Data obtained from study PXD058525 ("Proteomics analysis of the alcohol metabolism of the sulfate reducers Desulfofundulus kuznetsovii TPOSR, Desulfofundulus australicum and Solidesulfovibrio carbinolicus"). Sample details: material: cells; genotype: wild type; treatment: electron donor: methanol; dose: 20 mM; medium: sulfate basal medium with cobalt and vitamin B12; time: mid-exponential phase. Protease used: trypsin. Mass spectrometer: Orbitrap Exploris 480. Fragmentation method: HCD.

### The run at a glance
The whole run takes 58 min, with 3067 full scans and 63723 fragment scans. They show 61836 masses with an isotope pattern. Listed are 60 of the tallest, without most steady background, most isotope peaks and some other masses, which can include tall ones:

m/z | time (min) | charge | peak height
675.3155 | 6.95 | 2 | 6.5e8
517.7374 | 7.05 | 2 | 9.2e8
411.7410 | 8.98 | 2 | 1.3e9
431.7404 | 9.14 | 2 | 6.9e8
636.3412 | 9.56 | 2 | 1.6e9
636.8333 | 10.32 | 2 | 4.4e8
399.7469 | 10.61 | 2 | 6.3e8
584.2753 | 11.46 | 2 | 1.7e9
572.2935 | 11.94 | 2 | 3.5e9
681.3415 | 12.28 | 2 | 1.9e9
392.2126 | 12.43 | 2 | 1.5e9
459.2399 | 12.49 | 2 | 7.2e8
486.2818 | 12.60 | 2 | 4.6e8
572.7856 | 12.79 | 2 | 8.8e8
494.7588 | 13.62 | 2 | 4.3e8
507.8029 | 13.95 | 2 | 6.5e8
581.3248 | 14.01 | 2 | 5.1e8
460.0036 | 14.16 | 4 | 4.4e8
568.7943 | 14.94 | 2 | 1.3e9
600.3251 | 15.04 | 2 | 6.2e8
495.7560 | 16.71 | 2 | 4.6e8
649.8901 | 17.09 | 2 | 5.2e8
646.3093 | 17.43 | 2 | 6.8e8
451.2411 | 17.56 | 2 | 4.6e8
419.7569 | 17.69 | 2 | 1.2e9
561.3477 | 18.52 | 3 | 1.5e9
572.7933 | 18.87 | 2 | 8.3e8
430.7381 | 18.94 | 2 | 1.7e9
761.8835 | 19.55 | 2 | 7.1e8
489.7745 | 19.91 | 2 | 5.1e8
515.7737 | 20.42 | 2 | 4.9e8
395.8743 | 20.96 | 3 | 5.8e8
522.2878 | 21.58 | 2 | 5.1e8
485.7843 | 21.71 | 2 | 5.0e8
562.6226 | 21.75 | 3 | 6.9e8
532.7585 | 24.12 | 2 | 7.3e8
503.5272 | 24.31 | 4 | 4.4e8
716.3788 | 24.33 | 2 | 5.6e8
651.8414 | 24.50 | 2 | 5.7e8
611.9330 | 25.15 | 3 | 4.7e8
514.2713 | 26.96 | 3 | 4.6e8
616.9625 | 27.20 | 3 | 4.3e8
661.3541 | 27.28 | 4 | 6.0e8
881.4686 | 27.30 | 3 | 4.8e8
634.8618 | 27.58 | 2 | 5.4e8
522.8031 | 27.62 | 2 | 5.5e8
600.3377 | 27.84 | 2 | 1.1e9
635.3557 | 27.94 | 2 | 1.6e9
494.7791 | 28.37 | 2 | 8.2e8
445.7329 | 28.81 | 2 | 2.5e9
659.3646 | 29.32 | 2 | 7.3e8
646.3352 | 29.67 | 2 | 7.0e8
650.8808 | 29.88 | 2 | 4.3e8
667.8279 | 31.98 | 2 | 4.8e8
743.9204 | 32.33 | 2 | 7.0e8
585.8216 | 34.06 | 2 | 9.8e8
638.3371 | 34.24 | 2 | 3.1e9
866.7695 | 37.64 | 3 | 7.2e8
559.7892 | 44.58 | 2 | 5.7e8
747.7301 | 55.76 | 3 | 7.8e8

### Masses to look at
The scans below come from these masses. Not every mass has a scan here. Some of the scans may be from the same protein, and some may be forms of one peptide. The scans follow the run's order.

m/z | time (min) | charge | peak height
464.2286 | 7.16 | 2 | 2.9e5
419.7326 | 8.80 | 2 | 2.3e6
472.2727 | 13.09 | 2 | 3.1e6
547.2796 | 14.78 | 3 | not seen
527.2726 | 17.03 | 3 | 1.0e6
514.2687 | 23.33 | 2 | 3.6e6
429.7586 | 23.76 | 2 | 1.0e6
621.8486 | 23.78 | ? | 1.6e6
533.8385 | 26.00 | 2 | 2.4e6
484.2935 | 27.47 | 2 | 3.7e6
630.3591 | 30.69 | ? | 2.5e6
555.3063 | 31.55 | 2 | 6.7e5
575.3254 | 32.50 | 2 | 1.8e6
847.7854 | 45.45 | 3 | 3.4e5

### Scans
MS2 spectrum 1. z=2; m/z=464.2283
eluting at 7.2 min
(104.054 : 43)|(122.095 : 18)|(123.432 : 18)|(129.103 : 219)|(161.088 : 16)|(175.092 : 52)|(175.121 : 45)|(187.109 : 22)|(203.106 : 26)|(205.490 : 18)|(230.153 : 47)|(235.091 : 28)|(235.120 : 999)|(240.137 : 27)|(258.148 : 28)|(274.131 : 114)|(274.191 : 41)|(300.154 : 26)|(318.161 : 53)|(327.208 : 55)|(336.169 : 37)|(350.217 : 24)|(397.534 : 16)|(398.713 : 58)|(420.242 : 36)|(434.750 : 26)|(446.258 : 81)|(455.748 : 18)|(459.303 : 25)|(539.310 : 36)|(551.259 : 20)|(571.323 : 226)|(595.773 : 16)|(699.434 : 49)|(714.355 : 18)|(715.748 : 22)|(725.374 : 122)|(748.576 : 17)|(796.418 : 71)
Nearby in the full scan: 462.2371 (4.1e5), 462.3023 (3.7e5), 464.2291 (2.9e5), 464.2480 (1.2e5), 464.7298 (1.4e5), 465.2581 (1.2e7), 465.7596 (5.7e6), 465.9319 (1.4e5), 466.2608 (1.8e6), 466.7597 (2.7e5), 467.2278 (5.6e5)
Possible sequences:
1. MAGEQHVR: firm, 99%
Annotated peaks: y1 175.121 | y2 274.191 | y4 539.310 | y6 725.374 | y7 796.418 | y7++ 398.713 | a2 175.092 | Imm-M 104.054

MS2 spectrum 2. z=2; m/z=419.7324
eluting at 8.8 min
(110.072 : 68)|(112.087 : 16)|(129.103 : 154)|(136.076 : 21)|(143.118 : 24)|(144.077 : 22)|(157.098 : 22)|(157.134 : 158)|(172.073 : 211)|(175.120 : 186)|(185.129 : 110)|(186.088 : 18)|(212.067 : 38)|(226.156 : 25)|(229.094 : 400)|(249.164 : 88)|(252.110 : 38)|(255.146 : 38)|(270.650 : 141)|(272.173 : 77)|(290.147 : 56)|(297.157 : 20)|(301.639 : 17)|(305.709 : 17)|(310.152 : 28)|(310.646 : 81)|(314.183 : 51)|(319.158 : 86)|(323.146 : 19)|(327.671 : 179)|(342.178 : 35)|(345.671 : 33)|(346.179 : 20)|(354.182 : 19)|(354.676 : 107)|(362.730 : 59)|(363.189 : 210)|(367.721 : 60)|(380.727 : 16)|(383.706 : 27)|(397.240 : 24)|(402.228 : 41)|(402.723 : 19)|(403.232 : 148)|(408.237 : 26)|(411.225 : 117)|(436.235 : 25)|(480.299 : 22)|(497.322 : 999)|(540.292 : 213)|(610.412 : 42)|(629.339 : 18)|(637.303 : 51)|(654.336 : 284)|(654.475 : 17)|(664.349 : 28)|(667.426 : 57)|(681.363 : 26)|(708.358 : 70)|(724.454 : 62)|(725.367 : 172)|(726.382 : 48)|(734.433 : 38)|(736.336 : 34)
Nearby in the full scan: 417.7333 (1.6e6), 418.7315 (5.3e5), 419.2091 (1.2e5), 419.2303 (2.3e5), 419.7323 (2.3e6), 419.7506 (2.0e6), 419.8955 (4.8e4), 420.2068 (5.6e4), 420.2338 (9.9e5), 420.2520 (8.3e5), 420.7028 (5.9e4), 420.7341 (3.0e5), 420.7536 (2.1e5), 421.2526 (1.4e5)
Possible sequences:
1. LANHLDR: firm, 99%
Annotated peaks: y1 175.120 | y2 290.147 | y3 403.232 | y4 540.292 | y4++ 270.650 | y5 654.336 | y5++ 327.671 | y6 725.367 | y6++ 363.189 | b2 185.129 | b4 436.235 | b6 664.349 | y5-NH3 637.303 | y5-NH3++ 319.158 | y6-H2O++ 354.182 | y6-NH3++ 354.676 | a2 157.134 | a4 408.237 | internal AN 186.088 | internal NH 252.110 | internal ANH 323.146 | Imm-H 110.072 | Imm-R-NH3 112.087
Another precursor seems to contribute: NGGIPKPR (2+, m/z 419.75): b2 172.073 | b3 229.094 | y2 272.173 | b4 342.178 | y4 497.322 | y6 667.426 | y7 724.454

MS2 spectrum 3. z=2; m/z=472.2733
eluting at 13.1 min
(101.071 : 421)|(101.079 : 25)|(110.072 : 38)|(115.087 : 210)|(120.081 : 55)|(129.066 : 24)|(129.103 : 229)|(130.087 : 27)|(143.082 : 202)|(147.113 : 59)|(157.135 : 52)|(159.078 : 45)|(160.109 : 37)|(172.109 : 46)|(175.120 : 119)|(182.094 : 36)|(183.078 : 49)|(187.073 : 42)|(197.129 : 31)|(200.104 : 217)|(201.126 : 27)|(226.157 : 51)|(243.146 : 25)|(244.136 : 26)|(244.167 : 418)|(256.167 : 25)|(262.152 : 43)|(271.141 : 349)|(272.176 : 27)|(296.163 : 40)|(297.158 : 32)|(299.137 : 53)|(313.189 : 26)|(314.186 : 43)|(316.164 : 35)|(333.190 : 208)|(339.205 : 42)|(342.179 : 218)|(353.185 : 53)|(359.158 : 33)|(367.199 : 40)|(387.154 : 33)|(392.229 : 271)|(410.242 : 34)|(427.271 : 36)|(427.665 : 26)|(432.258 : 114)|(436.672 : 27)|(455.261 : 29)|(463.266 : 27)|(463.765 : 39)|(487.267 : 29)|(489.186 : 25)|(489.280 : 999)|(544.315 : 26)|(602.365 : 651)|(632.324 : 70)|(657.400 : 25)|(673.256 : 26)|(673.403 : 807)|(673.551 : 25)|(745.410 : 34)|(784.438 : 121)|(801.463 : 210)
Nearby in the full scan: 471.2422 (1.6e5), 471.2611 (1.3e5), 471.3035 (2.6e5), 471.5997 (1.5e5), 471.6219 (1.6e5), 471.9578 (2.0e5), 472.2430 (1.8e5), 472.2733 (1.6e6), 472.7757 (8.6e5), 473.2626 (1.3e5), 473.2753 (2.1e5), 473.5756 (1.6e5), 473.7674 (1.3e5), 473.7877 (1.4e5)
Possible sequences:
1. AAQALGVASR: firm, 99%
Annotated peaks: y1 175.120 | y2 262.152 | y3 333.190 | y4 432.258 | y5 489.280 | y6 602.365 | y7 673.403 | y8 801.463 | b2 143.082 | b3 271.141 | b4 342.179 | b5 455.261 | y3-NH3 316.164 | y8-NH3 784.438 | y8-H2O++ 392.229 | a2 115.087 | a3 243.146 | a4 314.186 | a5 427.271 | precursor-H2O++ 463.266 | internal AS 159.078 | internal AQ-CO 172.109 | internal AQ 200.104 | internal QAL 313.189 | Imm-Q 101.071

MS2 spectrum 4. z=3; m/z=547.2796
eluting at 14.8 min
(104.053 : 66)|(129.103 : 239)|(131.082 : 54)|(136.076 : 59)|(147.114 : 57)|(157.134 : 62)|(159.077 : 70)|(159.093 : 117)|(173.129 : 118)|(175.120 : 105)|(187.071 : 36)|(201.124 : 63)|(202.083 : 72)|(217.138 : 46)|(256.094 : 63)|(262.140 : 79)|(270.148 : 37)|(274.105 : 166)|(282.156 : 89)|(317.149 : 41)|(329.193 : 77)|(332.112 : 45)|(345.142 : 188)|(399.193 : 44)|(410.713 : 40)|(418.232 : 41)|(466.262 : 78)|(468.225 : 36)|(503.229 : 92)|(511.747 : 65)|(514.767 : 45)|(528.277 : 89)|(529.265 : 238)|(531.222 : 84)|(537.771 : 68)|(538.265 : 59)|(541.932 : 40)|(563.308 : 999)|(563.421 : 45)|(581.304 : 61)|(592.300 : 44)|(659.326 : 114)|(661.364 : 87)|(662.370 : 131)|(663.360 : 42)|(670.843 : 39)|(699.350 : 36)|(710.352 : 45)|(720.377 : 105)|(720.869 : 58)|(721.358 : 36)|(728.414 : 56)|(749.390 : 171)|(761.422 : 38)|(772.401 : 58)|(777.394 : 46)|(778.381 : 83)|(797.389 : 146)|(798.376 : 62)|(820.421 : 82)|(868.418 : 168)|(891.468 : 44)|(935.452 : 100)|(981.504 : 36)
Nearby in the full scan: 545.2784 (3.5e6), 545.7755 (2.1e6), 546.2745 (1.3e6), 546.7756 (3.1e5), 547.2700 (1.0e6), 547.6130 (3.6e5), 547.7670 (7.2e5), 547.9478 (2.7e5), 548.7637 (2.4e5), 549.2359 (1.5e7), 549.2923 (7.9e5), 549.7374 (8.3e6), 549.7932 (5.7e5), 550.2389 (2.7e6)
Possible sequences:
1. KAEQAMLASEDKYR: firm, 99%
Annotated peaks: y1 175.120 | y4 581.304 | y5 710.352 | y6 797.389 | y6++ 399.193 | y7 868.418 | y8 981.504 | y10++ 592.300 | b5 528.277 | b6 659.326 | b7 772.401 | Imm-M 104.053 | Imm-Y 136.076
Another precursor seems to contribute: ASDAWPHGPR (2+, m/z 547.27): b2 159.077 | b3 274.105 | y3 329.193 | b4 345.142 | b5 531.222 | y5 563.308 | y6 749.390 | y7 820.421 | y8 935.452

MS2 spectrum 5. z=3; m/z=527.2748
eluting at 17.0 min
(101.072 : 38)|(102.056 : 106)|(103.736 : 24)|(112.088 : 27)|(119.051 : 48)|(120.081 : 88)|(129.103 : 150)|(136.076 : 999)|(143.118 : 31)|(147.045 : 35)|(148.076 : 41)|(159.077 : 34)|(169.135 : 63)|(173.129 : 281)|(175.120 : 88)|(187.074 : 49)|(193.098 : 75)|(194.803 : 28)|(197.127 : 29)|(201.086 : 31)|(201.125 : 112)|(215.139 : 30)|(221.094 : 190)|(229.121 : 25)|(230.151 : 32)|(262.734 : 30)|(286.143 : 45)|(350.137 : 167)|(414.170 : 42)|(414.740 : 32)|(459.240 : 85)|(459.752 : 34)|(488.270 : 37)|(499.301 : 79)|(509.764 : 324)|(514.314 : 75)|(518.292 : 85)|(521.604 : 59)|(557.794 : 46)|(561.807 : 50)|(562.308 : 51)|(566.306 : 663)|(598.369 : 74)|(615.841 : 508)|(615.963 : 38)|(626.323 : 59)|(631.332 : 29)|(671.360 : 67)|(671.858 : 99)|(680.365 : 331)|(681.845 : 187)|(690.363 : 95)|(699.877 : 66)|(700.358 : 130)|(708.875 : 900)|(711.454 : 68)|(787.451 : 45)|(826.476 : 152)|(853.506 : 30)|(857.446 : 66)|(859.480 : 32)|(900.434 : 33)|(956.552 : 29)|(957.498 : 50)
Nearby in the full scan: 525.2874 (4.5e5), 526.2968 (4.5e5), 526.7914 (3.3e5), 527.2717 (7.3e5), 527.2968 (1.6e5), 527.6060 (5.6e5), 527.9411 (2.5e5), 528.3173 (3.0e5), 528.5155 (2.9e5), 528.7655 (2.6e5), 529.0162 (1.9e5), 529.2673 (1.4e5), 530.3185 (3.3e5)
Possible sequences:
1. YGEVITNATHYRR: firm, 99%
Annotated peaks: y1 175.120 | y7++ 459.240 | y8++ 509.764 | y9++ 566.306 | y10++ 615.841 | y11++ 680.365 | y12++ 708.875 | b2 221.094 | b3 350.137 | y9-NH3++ 557.794 | y11-H2O++ 671.360 | y11-NH3++ 671.858 | y12-H2O++ 699.877 | y12-NH3++ 700.358 | a2 193.098 | precursor-NH3+++ 521.604 | internal GE-CO 159.077 | internal GE 187.074 | internal EV-CO 201.125 | internal IT 215.139 | internal EV 229.121 | internal GEV 286.143 | Imm-E 102.056 | Imm-R-NH3 112.088 | Imm-Y 136.076

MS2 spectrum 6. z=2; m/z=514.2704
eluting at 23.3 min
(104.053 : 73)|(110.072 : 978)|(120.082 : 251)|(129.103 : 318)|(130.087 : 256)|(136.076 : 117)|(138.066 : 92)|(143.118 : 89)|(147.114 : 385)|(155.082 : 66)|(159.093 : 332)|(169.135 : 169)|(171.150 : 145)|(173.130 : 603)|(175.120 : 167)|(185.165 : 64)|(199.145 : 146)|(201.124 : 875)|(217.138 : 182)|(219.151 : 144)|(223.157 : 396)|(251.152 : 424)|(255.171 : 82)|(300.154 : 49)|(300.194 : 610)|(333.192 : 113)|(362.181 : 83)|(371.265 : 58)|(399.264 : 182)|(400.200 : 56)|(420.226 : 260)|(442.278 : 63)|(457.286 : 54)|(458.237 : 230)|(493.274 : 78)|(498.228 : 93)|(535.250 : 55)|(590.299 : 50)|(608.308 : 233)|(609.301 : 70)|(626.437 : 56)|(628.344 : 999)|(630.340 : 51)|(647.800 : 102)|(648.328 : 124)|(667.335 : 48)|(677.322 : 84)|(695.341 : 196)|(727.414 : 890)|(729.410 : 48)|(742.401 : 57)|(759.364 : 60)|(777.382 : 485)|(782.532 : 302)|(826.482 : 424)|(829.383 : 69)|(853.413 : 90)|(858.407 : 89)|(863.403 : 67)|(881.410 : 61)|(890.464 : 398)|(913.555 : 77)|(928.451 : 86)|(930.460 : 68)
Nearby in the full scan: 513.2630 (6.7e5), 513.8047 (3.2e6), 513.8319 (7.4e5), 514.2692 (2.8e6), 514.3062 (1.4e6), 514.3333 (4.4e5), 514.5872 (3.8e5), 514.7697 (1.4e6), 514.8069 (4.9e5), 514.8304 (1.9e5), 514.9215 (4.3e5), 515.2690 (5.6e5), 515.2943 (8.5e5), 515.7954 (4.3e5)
Possible sequences:
1. HLELDSWK: firm, 99%
Annotated peaks: y1 147.114 | y2 333.192 | y3 420.226 | y4 535.250 | y5 648.328 | y6 777.382 | y7 890.464 | b2 251.152 | b4 493.274 | b5 608.308 | b6 695.341 | b7 881.410 | y1-H2O 129.103 | y1-NH3 130.087 | y6-H2O 759.364 | b3-H2O 362.181 | b5-H2O 590.299 | b6-H2O 677.322 | b7-H2O 863.403 | a2 223.157 | Imm-H 110.072 | Imm-W 159.093

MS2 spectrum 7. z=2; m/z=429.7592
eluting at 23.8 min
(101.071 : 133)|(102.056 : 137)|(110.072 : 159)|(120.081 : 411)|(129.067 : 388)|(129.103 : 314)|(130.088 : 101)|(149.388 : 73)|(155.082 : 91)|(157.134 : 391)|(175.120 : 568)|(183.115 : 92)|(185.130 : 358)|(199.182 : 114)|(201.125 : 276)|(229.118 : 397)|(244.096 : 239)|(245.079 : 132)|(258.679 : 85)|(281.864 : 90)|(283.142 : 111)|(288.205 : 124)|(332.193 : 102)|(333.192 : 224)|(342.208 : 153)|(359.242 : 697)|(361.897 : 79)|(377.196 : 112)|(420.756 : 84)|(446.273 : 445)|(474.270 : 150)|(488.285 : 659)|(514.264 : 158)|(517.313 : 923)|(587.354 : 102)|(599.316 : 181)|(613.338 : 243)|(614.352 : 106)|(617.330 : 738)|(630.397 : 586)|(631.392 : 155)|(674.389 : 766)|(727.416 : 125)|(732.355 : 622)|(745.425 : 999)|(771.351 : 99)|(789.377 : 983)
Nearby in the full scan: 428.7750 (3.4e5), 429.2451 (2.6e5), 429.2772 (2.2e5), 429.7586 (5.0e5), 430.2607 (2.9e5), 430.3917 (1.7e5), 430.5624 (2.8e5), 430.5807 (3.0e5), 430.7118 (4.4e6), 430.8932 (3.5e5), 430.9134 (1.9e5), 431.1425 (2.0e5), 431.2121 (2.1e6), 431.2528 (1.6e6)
Possible sequences:
1. LDIALASR: good, 95%
Annotated peaks: y1 175.120 | y3 333.192 | y4 446.273 | y5 517.313 | y6 630.397 | y7 745.425 | b2 229.118 | b3 342.208 | y7-H2O 727.416 | a2 201.125 | precursor-H2O++ 420.756

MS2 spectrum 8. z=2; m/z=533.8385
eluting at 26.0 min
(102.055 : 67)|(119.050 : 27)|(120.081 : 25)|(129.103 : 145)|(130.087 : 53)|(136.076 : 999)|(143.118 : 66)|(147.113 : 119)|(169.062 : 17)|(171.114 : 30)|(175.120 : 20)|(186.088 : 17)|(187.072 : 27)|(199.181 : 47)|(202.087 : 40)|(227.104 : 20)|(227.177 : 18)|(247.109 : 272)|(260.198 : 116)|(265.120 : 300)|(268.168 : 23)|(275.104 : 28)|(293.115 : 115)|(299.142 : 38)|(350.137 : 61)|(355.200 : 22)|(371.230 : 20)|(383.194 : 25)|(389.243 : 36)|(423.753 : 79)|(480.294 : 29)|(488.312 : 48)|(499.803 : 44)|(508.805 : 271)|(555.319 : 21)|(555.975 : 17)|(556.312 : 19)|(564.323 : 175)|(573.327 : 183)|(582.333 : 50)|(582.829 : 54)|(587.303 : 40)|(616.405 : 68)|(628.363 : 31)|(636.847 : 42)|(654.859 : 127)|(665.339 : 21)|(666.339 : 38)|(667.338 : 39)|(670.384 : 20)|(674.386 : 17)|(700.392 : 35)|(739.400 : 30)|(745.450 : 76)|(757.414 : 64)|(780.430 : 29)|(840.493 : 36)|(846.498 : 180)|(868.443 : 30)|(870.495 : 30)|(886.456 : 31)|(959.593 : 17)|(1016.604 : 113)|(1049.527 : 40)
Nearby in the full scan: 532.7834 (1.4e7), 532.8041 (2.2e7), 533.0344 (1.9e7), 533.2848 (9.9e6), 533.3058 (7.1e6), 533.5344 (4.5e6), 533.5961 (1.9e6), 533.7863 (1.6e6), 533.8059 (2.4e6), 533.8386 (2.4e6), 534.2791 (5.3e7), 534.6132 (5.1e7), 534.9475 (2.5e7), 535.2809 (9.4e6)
Possible sequences:
1. LLAVGNLAPAK: good, 90%
Annotated peaks: y1 147.113 | y7 670.384 | y9 840.493 | b2 227.177 | y1-H2O 129.103 | y1-NH3 130.087 | a2 199.181
Another precursor seems to contribute: EYYEGLTEKVEIK (3+, m/z 534.28): y2 260.198 | b2 293.115 | y4 488.312 | y5 616.405 | y6 745.450 | y7 846.498 | y9 1016.604

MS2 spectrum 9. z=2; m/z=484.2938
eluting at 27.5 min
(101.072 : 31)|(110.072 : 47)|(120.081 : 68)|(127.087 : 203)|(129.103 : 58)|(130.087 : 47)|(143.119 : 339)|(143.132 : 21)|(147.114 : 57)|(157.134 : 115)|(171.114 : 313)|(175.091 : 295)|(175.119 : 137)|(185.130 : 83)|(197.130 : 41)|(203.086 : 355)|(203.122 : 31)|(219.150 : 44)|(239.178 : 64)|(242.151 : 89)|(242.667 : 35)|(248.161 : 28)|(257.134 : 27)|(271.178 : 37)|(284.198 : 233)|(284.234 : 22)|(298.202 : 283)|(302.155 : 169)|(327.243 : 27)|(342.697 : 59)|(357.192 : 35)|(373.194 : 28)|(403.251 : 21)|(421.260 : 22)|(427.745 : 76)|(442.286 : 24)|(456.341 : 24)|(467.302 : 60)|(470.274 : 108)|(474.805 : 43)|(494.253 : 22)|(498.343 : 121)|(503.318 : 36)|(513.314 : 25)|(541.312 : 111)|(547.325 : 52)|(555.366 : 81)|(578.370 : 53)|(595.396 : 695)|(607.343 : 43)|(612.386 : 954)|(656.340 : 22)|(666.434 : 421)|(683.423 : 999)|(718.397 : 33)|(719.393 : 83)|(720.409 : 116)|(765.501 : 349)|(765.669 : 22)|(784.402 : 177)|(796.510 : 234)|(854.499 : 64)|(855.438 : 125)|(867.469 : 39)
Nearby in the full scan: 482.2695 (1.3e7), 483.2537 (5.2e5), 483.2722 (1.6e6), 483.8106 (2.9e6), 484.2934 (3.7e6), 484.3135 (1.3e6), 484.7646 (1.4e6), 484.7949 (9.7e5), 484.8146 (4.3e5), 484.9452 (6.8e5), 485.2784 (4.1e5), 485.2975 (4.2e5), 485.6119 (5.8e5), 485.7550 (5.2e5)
Possible sequences:
1. AMVAPPILR: good, 85%
Annotated peaks: y1 175.119 | y4 498.343 | y5 595.396 | y5++ 298.202 | y6 666.434 | y7 765.501 | b2 203.086 | b3 302.155 | b4 373.194 | y2-NH3 271.178 | y5-NH3 578.370 | a2 175.091

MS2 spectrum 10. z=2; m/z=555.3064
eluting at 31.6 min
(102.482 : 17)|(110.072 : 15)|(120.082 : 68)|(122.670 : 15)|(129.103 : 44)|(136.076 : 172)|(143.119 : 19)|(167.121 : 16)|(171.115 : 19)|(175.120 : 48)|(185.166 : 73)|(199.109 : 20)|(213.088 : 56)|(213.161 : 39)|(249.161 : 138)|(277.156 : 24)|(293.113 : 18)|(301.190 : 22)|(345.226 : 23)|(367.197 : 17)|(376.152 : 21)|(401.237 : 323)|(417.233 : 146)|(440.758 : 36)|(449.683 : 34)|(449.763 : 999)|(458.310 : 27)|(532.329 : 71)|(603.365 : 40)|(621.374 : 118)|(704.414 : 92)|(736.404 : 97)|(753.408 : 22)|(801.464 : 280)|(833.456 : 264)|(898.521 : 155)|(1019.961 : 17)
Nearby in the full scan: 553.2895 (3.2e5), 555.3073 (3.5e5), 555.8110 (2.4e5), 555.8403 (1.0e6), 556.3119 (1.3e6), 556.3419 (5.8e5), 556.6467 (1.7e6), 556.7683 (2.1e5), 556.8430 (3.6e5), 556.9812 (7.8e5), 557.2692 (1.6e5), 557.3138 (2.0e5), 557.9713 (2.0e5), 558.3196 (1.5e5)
Possible sequences:
1. LYPDYLGIR: firm, 99%
Annotated peaks: y1 175.120 | y3 345.226 | y4 458.310 | y5 621.374 | y6 736.404 | y7 833.456 | y7++ 417.233 | b2 277.156 | a2 249.161 | internal YPD 376.152 | Imm-Y 136.076
Another precursor seems to contribute: LVPPTAPFLR (2+, m/z 555.84): b2 213.161 | y4 532.329 | y5 603.365 | y6 704.414 | y7 801.464 | y8 898.521

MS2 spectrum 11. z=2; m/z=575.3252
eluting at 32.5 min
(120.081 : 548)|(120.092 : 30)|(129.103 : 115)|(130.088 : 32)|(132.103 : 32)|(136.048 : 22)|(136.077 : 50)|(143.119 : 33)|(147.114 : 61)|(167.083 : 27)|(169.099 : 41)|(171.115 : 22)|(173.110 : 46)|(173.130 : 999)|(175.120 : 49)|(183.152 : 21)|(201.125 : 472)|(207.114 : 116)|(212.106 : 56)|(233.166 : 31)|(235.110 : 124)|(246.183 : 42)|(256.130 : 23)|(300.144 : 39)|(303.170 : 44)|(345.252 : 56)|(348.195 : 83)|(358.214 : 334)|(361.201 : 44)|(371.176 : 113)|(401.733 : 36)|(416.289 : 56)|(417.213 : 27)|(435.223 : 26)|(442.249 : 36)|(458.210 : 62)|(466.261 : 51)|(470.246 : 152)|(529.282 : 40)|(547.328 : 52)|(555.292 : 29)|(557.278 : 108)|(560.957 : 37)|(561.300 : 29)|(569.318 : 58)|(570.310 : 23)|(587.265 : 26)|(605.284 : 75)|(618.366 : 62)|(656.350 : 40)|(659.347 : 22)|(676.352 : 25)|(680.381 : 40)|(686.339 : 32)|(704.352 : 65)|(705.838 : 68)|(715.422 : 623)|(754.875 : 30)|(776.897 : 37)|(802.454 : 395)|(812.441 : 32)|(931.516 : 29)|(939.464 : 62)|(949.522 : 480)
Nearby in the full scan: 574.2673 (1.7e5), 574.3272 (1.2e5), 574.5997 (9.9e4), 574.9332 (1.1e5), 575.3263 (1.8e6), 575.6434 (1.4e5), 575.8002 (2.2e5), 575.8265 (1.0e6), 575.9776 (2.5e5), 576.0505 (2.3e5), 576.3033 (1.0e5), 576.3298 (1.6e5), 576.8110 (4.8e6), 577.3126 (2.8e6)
Possible sequences:
1. SLFSPAMAVVK: firm, 99%
Annotated peaks: y1 147.114 | y2 246.183 | y3 345.252 | y4 416.289 | y5 547.328 | y6 618.366 | y7 715.422 | y7++ 358.214 | y8 802.454 | y8++ 401.733 | y9 949.522 | b2 201.125 | b3 348.195 | b4 435.223 | y1-H2O 129.103 | y1-NH3 130.088 | y9-H2O 931.516 | y9-H2O++ 466.261 | b4-H2O 417.213 | a2 173.130 | internal AV-CO 143.119 | internal PA 169.099 | internal AV 171.115 | internal FS-CO 207.114 | internal FS 235.110 | internal SPA 256.130 | internal PAMA 371.176 | internal PAMAV 470.246 | internal PAMAVV 569.318 | Imm-F 120.081

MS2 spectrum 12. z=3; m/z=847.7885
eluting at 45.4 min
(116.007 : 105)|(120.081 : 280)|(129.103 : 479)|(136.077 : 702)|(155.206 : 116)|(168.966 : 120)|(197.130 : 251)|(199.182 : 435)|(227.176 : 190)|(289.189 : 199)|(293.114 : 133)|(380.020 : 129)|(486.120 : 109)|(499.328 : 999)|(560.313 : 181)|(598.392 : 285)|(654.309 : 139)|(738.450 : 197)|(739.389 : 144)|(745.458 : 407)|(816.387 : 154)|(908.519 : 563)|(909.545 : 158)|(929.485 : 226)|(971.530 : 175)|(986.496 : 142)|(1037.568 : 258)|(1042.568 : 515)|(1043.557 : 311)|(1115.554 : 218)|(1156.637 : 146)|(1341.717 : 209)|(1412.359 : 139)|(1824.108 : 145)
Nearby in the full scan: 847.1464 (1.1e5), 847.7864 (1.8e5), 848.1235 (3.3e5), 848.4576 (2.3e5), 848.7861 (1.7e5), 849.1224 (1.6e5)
Possible sequences:
1. LIADFKPDAAIADYEYFVPIAAK: firm, 99%
Annotated peaks: y3 289.189 | y5 499.328 | y6 598.392 | y7 745.458 | y8 908.519 | y9 1037.568 | b2 227.176 | b5 560.313 | b9 971.530 | b10 1042.568 | b13 1341.717 | y1-H2O 129.103 | a2 199.182 | internal VP 197.130 | internal YE 293.114 | Imm-F 120.081 | Imm-Y 136.077

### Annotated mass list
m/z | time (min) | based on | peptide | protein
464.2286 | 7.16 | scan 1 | MAGEQHVR | histidine kinase (A0A4P6HL71)
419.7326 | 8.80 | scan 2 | LANHLDR | Glycosyltransferase (A0A4V0YRF1)
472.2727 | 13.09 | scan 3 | AAQALGVASR | Glycosyltransferase (A0A4V0YRF1)
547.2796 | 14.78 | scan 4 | KAEQAMLASEDKYR | histidine kinase (A0A4P6HL71)
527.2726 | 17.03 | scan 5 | YGEVITNATHYRR | Glycosyltransferase (A0A4V0YRF1)
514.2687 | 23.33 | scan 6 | HLELDSWK | Glycosyltransferase (A0A4V0YRF1)
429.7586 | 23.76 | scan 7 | LDIALASR | histidine kinase (A0A4P6HL71)
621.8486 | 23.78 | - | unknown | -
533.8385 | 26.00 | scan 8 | LLAVGNLAPAK | Glycosyltransferase (A0A4V0YRF1)
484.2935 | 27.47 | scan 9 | AMVAPPILR | Teichoic acid biosynthesis protein (A0A4P6HQU4)
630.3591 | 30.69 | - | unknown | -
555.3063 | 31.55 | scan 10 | LYPDYLGIR | Teichoic acid biosynthesis protein (A0A4P6HQU4)
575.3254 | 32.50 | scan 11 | SLFSPAMAVVK | Glycosyltransferase (A0A4V0YRF1)
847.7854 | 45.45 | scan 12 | LIADFKPDAAIADYEYFVPIAAK | Teichoic acid biosynthesis protein (A0A4P6HQU4)

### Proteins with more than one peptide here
- Scans 1, 4 and 7: 3 peptides of histidine kinase (C3Y92_12135, A0A4P6HL71, Solidesulfovibrio carbinolicus). These scans cover residues 75-82, 216-229 and 630-637 of its 869 residues.
- Scans 2, 3, 5, 6, 8 and 11: 6 peptides of Glycosyltransferase (C3Y92_20040, A0A4V0YRF1, Solidesulfovibrio carbinolicus). These scans cover residues 23-40, 117-124, 189-199, 234-243 and 350-362 of its 365 residues.
- Scans 9, 10 and 12: 3 peptides of Teichoic acid biosynthesis protein (C3Y92_18810, A0A4P6HQU4, Solidesulfovibrio carbinolicus). These scans cover residues 92-114, 140-148 and 177-185 of its 354 residues.